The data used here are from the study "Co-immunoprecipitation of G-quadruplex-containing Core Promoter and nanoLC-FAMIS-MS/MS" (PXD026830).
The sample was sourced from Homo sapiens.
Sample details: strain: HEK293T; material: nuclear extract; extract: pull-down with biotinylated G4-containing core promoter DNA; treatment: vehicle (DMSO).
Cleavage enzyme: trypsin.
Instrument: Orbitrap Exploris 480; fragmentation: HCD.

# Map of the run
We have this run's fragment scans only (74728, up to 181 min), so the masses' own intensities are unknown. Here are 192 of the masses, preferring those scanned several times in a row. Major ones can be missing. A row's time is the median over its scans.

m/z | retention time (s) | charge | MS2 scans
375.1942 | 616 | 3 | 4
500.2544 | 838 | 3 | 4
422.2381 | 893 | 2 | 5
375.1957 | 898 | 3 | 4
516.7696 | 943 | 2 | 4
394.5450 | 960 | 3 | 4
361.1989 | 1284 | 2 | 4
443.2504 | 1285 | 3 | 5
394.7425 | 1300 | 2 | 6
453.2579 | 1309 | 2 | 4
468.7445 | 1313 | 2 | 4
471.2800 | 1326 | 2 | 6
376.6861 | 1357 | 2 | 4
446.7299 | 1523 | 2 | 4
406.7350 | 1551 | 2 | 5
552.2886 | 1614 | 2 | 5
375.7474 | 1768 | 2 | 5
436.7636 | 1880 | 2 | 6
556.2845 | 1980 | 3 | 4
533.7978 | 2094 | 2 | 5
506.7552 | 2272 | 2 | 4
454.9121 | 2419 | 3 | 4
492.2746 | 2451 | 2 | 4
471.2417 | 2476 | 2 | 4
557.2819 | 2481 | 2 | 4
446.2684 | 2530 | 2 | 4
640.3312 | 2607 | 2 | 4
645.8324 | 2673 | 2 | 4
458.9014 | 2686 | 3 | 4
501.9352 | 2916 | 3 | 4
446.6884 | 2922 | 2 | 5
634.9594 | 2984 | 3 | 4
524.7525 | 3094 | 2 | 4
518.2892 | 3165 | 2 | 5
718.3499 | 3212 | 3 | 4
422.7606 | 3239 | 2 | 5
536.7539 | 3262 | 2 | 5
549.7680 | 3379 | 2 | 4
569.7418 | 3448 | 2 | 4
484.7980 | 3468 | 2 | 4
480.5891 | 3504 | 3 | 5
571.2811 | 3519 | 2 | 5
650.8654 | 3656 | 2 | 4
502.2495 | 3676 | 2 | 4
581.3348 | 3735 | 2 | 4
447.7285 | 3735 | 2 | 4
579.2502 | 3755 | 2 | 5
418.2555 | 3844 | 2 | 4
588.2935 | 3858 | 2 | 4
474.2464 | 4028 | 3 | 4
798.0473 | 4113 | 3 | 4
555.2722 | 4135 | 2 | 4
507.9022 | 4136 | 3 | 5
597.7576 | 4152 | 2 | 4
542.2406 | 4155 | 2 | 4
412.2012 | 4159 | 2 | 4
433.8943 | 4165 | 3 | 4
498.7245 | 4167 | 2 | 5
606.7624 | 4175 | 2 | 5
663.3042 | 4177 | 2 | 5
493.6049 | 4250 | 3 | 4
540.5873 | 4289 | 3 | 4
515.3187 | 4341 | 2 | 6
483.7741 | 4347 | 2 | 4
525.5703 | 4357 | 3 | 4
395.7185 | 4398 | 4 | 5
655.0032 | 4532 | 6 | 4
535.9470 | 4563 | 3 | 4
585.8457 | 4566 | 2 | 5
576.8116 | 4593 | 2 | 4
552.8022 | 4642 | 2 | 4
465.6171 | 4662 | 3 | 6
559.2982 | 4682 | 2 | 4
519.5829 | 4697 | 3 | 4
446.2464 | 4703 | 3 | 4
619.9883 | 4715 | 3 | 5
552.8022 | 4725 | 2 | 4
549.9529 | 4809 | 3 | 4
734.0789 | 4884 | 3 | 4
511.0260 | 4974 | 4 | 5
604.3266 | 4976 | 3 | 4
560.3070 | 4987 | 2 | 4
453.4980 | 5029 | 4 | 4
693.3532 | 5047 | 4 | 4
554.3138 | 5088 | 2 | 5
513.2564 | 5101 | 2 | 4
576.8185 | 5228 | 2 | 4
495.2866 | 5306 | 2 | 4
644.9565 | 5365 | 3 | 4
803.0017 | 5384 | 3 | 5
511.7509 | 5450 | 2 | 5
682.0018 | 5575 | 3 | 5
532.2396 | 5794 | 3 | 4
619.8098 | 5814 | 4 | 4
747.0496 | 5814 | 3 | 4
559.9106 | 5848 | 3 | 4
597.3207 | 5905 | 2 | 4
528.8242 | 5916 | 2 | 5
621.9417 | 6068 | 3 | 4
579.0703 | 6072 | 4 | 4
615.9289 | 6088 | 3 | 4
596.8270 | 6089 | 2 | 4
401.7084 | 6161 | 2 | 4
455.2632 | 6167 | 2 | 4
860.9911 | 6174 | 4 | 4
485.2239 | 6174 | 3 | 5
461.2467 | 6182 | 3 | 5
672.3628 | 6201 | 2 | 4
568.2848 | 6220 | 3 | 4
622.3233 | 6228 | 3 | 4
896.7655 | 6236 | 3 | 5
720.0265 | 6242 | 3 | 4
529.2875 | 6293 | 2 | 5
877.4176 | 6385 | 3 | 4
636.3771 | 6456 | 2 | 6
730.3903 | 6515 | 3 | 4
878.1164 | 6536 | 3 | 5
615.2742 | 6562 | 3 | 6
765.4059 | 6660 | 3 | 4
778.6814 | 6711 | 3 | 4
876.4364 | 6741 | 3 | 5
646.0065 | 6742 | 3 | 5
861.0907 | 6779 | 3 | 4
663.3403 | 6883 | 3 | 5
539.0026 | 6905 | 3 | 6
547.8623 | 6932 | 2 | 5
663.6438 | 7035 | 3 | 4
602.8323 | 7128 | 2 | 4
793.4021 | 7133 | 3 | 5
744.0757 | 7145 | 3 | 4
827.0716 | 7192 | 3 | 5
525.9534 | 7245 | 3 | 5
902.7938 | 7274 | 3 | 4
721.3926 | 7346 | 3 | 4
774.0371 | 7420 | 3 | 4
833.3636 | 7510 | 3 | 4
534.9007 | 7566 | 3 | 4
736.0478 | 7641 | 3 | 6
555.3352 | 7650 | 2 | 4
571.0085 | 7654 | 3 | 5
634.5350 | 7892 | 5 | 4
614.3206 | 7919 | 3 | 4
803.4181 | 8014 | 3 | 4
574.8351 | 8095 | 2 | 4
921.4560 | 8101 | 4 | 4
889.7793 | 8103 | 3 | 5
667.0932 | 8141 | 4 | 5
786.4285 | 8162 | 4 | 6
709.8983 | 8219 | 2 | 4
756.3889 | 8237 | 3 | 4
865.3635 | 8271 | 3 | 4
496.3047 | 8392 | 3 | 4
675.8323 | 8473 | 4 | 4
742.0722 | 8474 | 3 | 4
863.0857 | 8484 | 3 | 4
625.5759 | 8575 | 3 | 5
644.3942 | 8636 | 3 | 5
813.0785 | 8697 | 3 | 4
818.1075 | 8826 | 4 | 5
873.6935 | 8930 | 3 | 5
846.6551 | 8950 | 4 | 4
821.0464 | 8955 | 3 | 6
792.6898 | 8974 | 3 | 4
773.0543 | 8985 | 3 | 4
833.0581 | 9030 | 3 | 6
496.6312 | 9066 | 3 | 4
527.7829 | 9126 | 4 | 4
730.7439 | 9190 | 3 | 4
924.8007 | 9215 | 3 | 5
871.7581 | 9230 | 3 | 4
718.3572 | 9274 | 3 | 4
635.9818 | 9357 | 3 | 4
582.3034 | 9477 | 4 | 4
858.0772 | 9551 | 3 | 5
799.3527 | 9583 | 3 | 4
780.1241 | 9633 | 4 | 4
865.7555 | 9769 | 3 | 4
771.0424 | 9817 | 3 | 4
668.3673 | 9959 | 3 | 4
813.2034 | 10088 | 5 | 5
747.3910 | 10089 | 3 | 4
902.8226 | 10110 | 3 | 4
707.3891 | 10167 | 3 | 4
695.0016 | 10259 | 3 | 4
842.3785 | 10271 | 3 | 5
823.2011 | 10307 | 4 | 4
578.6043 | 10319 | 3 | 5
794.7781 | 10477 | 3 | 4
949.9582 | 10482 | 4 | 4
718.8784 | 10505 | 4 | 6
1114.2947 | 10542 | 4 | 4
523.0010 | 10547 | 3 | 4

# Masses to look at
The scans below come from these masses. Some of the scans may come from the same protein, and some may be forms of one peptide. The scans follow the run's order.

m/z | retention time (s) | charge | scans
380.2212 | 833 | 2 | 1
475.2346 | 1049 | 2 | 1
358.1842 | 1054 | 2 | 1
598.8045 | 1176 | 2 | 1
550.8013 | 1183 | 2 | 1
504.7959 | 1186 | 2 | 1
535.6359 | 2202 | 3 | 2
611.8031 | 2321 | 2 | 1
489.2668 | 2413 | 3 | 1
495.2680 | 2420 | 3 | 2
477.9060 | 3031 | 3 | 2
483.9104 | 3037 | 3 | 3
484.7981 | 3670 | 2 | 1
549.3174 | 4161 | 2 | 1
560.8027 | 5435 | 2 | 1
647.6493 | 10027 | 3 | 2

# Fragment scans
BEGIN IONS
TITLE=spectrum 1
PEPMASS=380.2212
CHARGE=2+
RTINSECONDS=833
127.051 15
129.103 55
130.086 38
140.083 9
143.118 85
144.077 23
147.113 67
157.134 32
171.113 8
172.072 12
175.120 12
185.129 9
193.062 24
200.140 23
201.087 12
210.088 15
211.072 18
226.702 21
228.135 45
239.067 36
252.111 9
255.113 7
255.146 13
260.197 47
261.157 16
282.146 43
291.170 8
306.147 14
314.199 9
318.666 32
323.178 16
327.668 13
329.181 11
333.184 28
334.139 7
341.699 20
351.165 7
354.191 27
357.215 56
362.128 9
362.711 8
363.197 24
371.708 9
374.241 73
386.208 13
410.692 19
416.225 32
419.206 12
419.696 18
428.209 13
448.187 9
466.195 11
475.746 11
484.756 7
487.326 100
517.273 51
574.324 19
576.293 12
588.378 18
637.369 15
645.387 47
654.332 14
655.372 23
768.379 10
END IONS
Best hit: NGTLNIK [0.99]
From: RNA cytidine acetyltransferase (NAT10, Q9H0A0)
Fragment annotation: y1-H2O at 129.103 | y1-NH3 at 130.086 | a2 at 144.077 | y1 at 147.113 | b2 at 172.072 | b3-H2O at 255.113 | y2 at 260.197 | y6-H2O++ at 314.199 | internal-TLN at 329.181 | y3-NH3 at 357.215 | prec-NH3++ at 371.708 | y3 at 374.241 | b4 at 386.208 | y4 at 487.326 | y5 at 588.378 | y6 at 645.387

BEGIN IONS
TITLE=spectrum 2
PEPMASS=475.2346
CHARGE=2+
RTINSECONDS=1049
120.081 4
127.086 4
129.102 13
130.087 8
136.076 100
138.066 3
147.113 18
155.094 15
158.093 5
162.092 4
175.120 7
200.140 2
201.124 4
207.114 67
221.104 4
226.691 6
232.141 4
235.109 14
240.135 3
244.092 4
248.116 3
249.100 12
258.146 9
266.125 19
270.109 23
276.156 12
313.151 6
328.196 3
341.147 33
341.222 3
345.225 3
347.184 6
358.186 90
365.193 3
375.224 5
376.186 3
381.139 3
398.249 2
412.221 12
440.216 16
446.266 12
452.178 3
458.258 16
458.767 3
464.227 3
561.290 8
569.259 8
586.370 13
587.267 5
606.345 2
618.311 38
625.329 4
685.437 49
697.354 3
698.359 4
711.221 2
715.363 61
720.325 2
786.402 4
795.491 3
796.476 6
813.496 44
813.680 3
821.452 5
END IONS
Best hit: YAPGDAVEK [0.99]
From: RNA cytidine acetyltransferase (NAT10, Q9H0A0)
Fragment annotation: y1-H2O at 129.102 | y1-NH3 at 130.087 | imm. Y at 136.076 | y1 at 147.113 | a2 at 207.114 | b2 at 235.109 | internal-GDA at 244.092 | y2-H2O at 258.146 | internal-PGD at 270.109 | y2 at 276.156 | internal-APGD at 341.147 | y7++ at 358.186 | y3 at 375.224 | internal-PGDAV at 440.216 | y4 at 446.266 | y5 at 561.290 | internal-PGDAVE at 569.259 | y6 at 618.311 | y7-H2O at 697.354 | y7 at 715.363 | y8 at 786.402

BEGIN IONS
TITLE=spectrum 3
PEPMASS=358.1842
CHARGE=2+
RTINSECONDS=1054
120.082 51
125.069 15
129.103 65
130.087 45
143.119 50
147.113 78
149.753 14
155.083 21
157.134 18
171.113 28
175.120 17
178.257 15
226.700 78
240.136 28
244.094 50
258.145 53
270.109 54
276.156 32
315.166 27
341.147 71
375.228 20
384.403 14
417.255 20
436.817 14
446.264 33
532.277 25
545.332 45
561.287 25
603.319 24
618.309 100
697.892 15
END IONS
Against scan 2, this peptide measures about 234.10 Da lighter. The peaks in common include that scan's y1, y2, y3, y4, y5 and y6.
Best hit: PGDAVEK [0.99]
From: RNA cytidine acetyltransferase (NAT10, Q9H0A0)
Fragment annotation: y1-H2O at 129.103 | y1-NH3 at 130.087 | internal-AV-CO at 143.119 | y1 at 147.113 | b2 at 155.083 | internal-AV at 171.113 | internal-GDA at 244.094 | y2-H2O at 258.145 | b3 at 270.109 | y2 at 276.156 | b4 at 341.147 | y3 at 375.228 | y4 at 446.264 | y5 at 561.287 | y6 at 618.309

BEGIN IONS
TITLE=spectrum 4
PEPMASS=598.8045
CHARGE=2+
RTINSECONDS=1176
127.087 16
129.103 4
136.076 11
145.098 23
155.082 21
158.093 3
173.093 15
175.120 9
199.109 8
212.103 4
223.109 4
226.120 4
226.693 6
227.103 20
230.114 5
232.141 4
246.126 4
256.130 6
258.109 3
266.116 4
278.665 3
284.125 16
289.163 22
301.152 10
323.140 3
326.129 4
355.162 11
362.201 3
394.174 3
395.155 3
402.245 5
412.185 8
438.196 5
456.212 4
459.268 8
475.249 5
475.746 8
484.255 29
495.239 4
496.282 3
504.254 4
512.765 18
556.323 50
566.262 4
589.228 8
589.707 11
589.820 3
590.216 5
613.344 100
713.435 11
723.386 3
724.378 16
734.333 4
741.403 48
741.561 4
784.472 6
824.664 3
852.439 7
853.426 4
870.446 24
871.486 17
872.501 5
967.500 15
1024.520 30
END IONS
Best hit: TAGPEQGPGLGGR [0.99]
From: Nucleolar MIF4G domain-containing protein 1 (NOM1, Q5C9Z4)
Fragment annotation: a2 at 145.098 | b2-H2O at 155.082 | y1-NH3 at 158.093 | b2 at 173.093 | y1 at 175.120 | internal-PE-CO at 199.109 | b3-H2O at 212.103 | internal-AGP at 226.120 | internal-PE at 227.103 | b3 at 230.114 | y2 at 232.141 | internal-EQ at 258.109 | internal-GPE-H2O at 266.116 | y6++ at 278.665 | internal-GPE at 284.125 | y3 at 289.163 | internal-PEQ at 355.162 | y4 at 402.245 | internal-GPEQ at 412.185 | b5-H2O at 438.196 | b5 at 456.212 | y5 at 459.268 | y10-H2O++ at 475.249 | y10++ at 484.255 | y11-NH3++ at 504.254 | y11++ at 512.765 | y6 at 556.323 | b6-H2O at 566.262 | y7 at 613.344 | y8-NH3 at 724.378 | y8 at 741.403 | y9-H2O at 852.439 | y9-NH3 at 853.426 | y9 at 870.446 | y10 at 967.500 | y11 at 1024.520

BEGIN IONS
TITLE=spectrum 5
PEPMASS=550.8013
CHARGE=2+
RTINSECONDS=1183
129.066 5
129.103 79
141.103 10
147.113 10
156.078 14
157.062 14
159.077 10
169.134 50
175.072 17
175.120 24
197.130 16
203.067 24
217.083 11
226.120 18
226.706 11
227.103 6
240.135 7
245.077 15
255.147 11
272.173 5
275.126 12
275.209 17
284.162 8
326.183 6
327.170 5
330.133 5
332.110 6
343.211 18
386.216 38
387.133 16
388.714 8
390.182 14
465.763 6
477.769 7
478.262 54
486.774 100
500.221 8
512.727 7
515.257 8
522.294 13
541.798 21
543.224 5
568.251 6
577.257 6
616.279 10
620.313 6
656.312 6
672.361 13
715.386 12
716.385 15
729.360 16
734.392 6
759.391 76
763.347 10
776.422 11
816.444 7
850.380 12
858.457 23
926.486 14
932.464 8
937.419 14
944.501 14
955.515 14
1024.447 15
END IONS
Best hit: GAPVSFRPGGR [0.99]
From: Nucleolar MIF4G domain-containing protein 1 (NOM1, Q5C9Z4)
Fragment annotation: b2 at 129.066 | internal-PV-CO at 169.134 | y1 at 175.120 | internal-PV at 197.130 | b3 at 226.120 | internal-PVS at 284.162 | y4 at 386.216 | y7++ at 388.714 | y9-H2O++ at 477.769 | y9-NH3++ at 478.262 | y9++ at 486.774 | y10++ at 522.294 | prec-H2O++ at 541.798 | y6-NH3 at 672.361 | b7 at 715.386 | y7-NH3 at 759.391 | y7 at 776.422 | y8-NH3 at 858.457 | b10 at 926.486 | y9-NH3 at 955.515
Probably mixed in: TKC[+57.0215]PEILSDESSSDEDEKK (4+, m/z 550.00): y1 at 147.113 | y2 at 275.209 | b3 at 390.182 | b5 at 616.279 | b6 at 729.360 | y6 at 763.347 | y7 at 850.380 | y8 at 937.419 | y9 at 1024.447

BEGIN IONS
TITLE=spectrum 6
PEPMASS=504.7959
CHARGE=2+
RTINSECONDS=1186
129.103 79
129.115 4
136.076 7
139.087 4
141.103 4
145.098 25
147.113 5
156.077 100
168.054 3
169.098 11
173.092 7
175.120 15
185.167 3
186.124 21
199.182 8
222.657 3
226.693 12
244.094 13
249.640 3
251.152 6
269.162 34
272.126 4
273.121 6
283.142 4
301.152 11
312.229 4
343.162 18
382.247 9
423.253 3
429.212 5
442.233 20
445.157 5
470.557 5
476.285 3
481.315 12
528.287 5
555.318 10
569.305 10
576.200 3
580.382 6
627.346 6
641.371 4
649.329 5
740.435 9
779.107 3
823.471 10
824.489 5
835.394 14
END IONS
Best hit: GKDQVVILH [0.99]
From: RNA cytidine acetyltransferase (NAT10, Q9H0A0)
Fragment annotation: y1 at 156.077 | b2-NH3 at 169.098 | b2 at 186.124 | internal-DQ at 244.094 | y2-H2O at 251.152 | y2 at 269.162 | b3-H2O at 283.142 | b3 at 301.152 | internal-VVI at 312.229 | internal-DQV at 343.162 | y3 at 382.247 | b4 at 429.212 | internal-DQVV at 442.233 | y8++ at 476.285 | y4 at 481.315 | b5 at 528.287 | y5 at 580.382 | b6 at 627.346 | b7 at 740.435 | y7 at 823.471

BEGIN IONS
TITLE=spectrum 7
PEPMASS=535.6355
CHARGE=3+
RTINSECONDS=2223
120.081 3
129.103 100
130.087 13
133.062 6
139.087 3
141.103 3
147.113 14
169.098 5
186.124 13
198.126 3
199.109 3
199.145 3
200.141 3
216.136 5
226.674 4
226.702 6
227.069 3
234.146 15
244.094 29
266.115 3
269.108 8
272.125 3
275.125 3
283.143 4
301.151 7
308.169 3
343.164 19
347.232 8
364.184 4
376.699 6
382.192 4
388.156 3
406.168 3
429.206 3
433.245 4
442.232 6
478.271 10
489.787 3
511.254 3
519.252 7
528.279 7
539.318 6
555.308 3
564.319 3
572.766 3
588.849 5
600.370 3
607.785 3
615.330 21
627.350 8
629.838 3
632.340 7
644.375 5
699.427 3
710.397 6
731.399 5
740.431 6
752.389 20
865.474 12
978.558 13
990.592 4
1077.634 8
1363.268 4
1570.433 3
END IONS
Compared with scan 6, this peptide measures about 596.31 Da heavier. The peaks in common include scan 6's b2, b3, b4, b5, b6 and b7. Shifted by that mass: scan 6's y1 to 752.389 (y6 here), y2 to 865.474 (y7 here), y3 to 978.558 (y8 here), y4 to 1077.634 (y9 here).
Best hit: GKDQVVILHHMLSK [0.99]
From: RNA cytidine acetyltransferase (NAT10, Q9H0A0)
Fragment annotation: y1-H2O at 129.103 | y1-NH3 at 130.087 | y1 at 147.113 | b2-NH3 at 169.098 | b2 at 186.124 | internal-VV at 199.145 | y2-H2O at 216.136 | y2 at 234.146 | internal-DQ at 244.094 | internal-HM at 269.108 | internal-HH at 275.125 | b3-H2O at 283.143 | b3 at 301.151 | y5++ at 308.169 | internal-DQV at 343.164 | y3 at 347.232 | y6++ at 376.699 | internal-HML at 382.192 | internal-HHM at 406.168 | b4 at 429.206 | y7++ at 433.245 | internal-DQVV at 442.232 | y4 at 478.271 | y8++ at 489.787 | b5-NH3 at 511.254 | internal-LHHM at 519.252 | b5 at 528.279 | y9++ at 539.318 | b10-H2O++ at 555.308 | b10++ at 564.319 | y10++ at 588.849 | y5 at 615.330 | b6 at 627.350 | b11++ at 629.838 | y11-NH3++ at 644.375 | y12++ at 710.397 | b7 at 740.431 | y6 at 752.389 | y7 at 865.474 | y8 at 978.558 | y9 at 1077.634

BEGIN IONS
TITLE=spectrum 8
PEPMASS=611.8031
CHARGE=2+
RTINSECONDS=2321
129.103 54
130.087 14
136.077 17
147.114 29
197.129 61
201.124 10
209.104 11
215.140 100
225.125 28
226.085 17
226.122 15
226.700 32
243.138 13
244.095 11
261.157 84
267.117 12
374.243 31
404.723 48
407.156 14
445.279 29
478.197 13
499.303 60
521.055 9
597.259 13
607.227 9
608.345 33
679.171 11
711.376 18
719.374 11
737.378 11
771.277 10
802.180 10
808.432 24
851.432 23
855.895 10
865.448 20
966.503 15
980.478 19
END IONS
Best hit: ELENEYAINK [0.99]
From: Homeobox protein Hox-D13 (HOXD13, P35453)
Fragment annotation: y1-H2O at 129.103 | y1-NH3 at 130.087 | imm. Y at 136.077 | y1 at 147.114 | a2 at 215.140 | b2-H2O at 225.125 | internal-EN-H2O at 226.085 | b2 at 243.138 | internal-EN at 244.095 | y2 at 261.157 | y3 at 374.243 | internal-NEY at 407.156 | y4 at 445.279 | internal-NEYA at 478.197 | b5-H2O at 597.259 | y5 at 608.345 | y6-H2O at 719.374 | y7 at 851.432 | y8 at 980.478

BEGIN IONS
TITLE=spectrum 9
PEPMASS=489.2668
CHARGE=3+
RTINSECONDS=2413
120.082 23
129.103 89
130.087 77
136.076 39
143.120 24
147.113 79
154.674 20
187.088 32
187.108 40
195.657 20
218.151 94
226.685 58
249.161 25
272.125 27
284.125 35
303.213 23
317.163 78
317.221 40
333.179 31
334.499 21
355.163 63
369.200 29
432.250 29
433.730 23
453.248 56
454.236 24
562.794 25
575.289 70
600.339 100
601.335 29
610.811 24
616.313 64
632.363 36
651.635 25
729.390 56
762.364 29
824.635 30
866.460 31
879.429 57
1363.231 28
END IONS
Best hit: QT[-18.0106]IQYIHPADAVK [0.50]
From: RNA cytidine acetyltransferase (NAT10, Q9H0A0), if the peptide is right
Fragment annotation: y1-H2O at 129.103 | y1-NH3 at 130.087 | imm. Y at 136.076 | y1 at 147.113 | internal-PAD at 284.125 | y3 at 317.221 | internal-PADA at 355.163 | y7++ at 369.200 | y4 at 432.250 | b7++ at 433.730 | b4 at 453.248 | y10-NH3++ at 562.794 | b10++ at 575.289 | y6 at 600.339 | b11++ at 610.811 | b5 at 616.313 | b6 at 729.390 | b7 at 866.460

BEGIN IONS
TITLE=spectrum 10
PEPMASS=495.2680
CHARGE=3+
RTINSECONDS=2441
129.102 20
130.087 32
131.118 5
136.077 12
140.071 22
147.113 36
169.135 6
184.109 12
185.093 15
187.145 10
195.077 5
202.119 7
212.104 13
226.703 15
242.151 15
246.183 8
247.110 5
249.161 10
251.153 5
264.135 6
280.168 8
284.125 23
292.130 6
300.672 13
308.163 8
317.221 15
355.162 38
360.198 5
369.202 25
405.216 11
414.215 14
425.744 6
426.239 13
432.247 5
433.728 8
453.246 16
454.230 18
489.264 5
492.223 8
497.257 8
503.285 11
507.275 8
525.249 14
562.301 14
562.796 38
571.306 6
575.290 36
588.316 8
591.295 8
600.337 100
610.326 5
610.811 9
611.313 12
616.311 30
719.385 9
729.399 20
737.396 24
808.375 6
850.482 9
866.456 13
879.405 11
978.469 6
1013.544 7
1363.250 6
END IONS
Best hit: QTIQYIHPADAVK [0.99]
From: RNA cytidine acetyltransferase (NAT10, Q9H0A0)
Fragment annotation: y1-H2O at 129.102 | y1-NH3 at 130.087 | imm. Y at 136.077 | y1 at 147.113 | a2 at 202.119 | b2-H2O at 212.104 | internal-IQ at 242.151 | y2 at 246.183 | internal-IH at 251.153 | internal-QY-CO at 264.135 | internal-PAD at 284.125 | internal-QY at 292.130 | y6++ at 300.672 | y3 at 317.221 | internal-PADA at 355.162 | y7-H2O++ at 360.198 | y7++ at 369.202 | internal-IQY at 405.216 | internal-YIH at 414.215 | y8++ at 425.744 | y4 at 432.247 | b7-H2O++ at 433.728 | b4-H2O at 453.246 | b4-NH3 at 454.230 | prec-H2O+++ at 489.264 | y5 at 503.285 | y9++ at 507.275 | y10-H2O++ at 562.301 | y10-NH3++ at 562.796 | y10++ at 571.306 | b10-H2O++ at 575.290 | y6 at 600.337 | b11-H2O++ at 610.811 | b11-H2O++ isotope at 611.313 | b5-H2O at 616.311 | y7-H2O at 719.385 | b6-H2O at 729.399 | y7 at 737.396 | y8 at 850.482 | b7-H2O at 866.456 | y9 at 1013.544

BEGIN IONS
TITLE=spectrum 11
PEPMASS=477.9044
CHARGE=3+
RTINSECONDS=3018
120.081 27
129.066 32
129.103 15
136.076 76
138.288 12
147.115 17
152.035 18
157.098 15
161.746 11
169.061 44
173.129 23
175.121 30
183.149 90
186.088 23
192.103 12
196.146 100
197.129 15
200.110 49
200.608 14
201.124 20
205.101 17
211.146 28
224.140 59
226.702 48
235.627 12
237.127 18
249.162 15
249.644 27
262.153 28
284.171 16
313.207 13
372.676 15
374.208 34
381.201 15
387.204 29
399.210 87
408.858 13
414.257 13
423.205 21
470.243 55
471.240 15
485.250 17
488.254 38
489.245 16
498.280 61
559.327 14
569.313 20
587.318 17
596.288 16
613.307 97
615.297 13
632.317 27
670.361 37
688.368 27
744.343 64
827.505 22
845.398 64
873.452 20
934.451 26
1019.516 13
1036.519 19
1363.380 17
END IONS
Best hit: QLYT[-18.0106]VTMDVHSR [0.85]
From: RNA cytidine acetyltransferase (NAT10, Q9H0A0)
Fragment annotation: imm. Y at 136.076 | internal-VT-CO at 173.129 | y1 at 175.121 | y3++ at 200.110 | internal-VT at 201.124 | b2-H2O at 224.140 | y4++ at 249.644 | y2 at 262.153 | y6++ at 372.676 | y3-H2O at 381.201 | b3-H2O at 387.204 | y3 at 399.210 | y7++ at 423.205 | b4-H2O at 470.243 | b4 at 488.254 | y4 at 498.280 | a5 at 559.327 | b5-H2O at 569.313 | b5 at 587.318 | y5-NH3 at 596.288 | y5 at 613.307 | b6-H2O at 670.361 | b6 at 688.368 | y6 at 744.343 | y7 at 845.398 | b8 at 934.451

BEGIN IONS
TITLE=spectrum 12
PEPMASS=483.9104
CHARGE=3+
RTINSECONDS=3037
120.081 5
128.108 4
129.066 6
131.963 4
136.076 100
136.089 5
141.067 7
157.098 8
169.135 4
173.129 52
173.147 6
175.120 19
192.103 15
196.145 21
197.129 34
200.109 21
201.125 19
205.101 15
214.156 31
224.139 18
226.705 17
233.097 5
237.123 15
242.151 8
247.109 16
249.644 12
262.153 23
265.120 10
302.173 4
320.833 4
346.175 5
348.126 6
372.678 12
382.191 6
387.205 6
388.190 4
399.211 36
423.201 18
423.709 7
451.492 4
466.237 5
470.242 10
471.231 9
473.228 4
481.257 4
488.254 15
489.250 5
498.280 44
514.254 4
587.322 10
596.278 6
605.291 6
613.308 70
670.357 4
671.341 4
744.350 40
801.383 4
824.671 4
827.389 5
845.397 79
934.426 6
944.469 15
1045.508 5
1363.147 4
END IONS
Compared with scan 11, the neutral mass is about 18.02 Da heavier. Recurring here: scan 11's y3++, y4, y4++, y5, y6, y6++, y7 and y7++.
Best hit: QLYTVTMDVHSR [0.99]
From: RNA cytidine acetyltransferase (NAT10, Q9H0A0)
Fragment annotation: imm. Y at 136.076 | internal-TV-CO at 173.129 | y1 at 175.120 | y3++ at 200.109 | internal-TV at 201.125 | internal-TM-CO at 205.101 | a2 at 214.156 | b2-H2O at 224.139 | internal-TM at 233.097 | internal-YT-CO at 237.123 | b2 at 242.151 | internal-YT-H2O at 247.109 | y4++ at 249.644 | y2 at 262.153 | internal-YT at 265.120 | internal-TVT at 302.173 | internal-TMD at 348.126 | y6++ at 372.678 | b3-H2O at 387.205 | b3-NH3 at 388.190 | y3 at 399.211 | y7++ at 423.201 | y4-NH3 at 481.257 | b4-H2O at 488.254 | y4 at 498.280 | y9-H2O++ at 514.254 | b5-H2O at 587.322 | y5-NH3 at 596.278 | y5 at 613.308 | y6 at 744.350 | y7-H2O at 827.389 | y7 at 845.397 | y8 at 944.469 | y9 at 1045.508

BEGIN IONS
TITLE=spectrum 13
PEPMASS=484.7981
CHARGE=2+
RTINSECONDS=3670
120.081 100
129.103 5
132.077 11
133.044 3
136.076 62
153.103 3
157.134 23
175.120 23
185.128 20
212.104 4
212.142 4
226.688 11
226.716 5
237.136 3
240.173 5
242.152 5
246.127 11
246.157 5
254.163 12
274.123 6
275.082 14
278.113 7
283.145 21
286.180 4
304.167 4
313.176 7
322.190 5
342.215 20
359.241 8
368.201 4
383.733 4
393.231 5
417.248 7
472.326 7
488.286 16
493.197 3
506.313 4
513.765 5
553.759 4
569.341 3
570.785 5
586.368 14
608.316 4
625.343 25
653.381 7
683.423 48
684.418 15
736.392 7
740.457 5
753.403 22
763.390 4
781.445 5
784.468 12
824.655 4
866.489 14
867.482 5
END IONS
Best hit: ALTPNLLAR [0.99]
From: RNA cytidine acetyltransferase (NAT10, Q9H0A0)
Fragment annotation: a2 at 157.134 | y1 at 175.120 | b2 at 185.128 | y2 at 246.157 | b3 at 286.180 | y6++ at 342.215 | y3 at 359.241 | y7-H2O++ at 383.733 | y4 at 472.326 | y5-NH3 at 569.341 | y5 at 586.368 | y6 at 683.423 | y7 at 784.468

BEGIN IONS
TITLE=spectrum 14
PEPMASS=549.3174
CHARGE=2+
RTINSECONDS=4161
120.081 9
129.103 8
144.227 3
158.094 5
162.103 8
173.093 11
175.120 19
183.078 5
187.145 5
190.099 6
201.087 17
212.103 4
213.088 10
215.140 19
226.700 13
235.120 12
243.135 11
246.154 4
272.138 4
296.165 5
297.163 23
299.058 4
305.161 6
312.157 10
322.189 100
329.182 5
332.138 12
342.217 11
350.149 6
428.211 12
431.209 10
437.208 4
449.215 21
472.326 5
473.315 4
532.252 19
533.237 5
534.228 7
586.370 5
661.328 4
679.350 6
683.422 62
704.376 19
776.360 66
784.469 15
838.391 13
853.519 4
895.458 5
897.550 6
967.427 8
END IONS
Against scan 13, the neutral mass is about 129.04 Da heavier. Shared peaks include that scan's y1, y2, y4, y5, y6, y6++ and y7.
Best hit: EALTPNLLAR [0.99]
From: RNA cytidine acetyltransferase (NAT10, Q9H0A0)
Fragment annotation: y1-NH3 at 158.094 | a2 at 173.093 | y1 at 175.120 | b2-H2O at 183.078 | b2 at 201.087 | y2 at 246.154 | b3-H2O at 296.165 | y6++ at 342.217 | y4 at 472.326 | y5 at 586.370 | y6 at 683.422 | y7 at 784.469 | y8 at 897.550

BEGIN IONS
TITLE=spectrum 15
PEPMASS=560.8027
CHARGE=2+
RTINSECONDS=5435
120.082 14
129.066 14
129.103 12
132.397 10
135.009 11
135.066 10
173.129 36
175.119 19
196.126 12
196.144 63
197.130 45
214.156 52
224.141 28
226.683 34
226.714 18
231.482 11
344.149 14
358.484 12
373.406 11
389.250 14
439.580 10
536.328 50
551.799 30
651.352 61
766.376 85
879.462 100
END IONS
Best hit: QIIDDFITR [0.99]
From: DnaJ homolog subfamily C member 16 (DNAJC16, Q9Y2G8)
Fragment annotation: imm. F at 120.082 | y1 at 175.119 | a2 at 214.156 | b2-H2O at 224.141 | internal-IDD at 344.149 | y3 at 389.250 | y4 at 536.328 | prec-H2O++ at 551.799 | y5 at 651.352 | y6 at 766.376 | y7 at 879.462

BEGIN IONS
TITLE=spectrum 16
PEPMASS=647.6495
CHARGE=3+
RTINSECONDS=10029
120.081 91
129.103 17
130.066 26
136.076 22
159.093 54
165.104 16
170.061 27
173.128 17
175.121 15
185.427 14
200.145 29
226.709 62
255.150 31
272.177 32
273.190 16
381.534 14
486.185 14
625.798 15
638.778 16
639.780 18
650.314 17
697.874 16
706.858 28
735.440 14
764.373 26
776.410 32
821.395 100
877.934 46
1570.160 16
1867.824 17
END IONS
Best hit: WLNDLLC[+57.0215]LDC[+57.0215]LNITR plus a sodium ion in place of a proton (+21.982 Da), site not determined [0.90]
From: RNA cytidine acetyltransferase (NAT10, Q9H0A0)
Fragment annotation: imm. W at 159.093 | y1 at 175.121 | a2 at 272.177 | y10++ at 650.314 | y11++ at 706.858 | y12++ at 764.373 | y6 at 776.410 | y13++ at 821.395 | y14++ at 877.934

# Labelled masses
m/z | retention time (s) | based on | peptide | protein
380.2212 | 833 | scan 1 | NGTLNIK | NAT10
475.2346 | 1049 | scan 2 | YAPGDAVEK | NAT10
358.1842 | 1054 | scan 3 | PGDAVEK | NAT10
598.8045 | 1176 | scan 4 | TAGPEQGPGLGGR | NOM1
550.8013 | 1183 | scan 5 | GAPVSFRPGGR | NOM1
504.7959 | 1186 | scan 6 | GKDQVVILH | NAT10
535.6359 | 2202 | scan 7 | GKDQVVILHHMLSK | NAT10
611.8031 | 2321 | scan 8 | ELENEYAINK | HOXD13
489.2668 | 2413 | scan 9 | QT[-18.0106]IQYIHPADAVK (uncertain) | NAT10, if the peptide is right
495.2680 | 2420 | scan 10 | QTIQYIHPADAVK | NAT10
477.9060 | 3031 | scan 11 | QLYT[-18.0106]VTMDVHSR | NAT10
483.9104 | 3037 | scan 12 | QLYTVTMDVHSR | NAT10
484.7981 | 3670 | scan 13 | ALTPNLLAR | NAT10
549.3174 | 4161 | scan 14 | EALTPNLLAR | NAT10
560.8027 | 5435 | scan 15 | QIIDDFITR | DNAJC16
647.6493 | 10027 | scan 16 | WLNDLLC[+57.0215]LDC[+57.0215]LNITR plus a sodium ion in place of a proton (+21.982 Da), site not determined | NAT10

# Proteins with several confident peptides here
- Scans 1, 2, 3, 6, 7, 10, 11, 12, 13, 14 and 16: 10 peptides of RNA cytidine acetyltransferase (NAT10, Q9H0A0). These scans cover residues 33-46, 82-88, 127-136, 159-170, 366-378 and 471-494 of its 1025 residues. Scan 9 may belong here too.
- Scans 4 and 5: 2 peptides of Nucleolar MIF4G domain-containing protein 1 (NOM1, Q5C9Z4). These scans cover residues 69-79 and 101-113 of its 860 residues.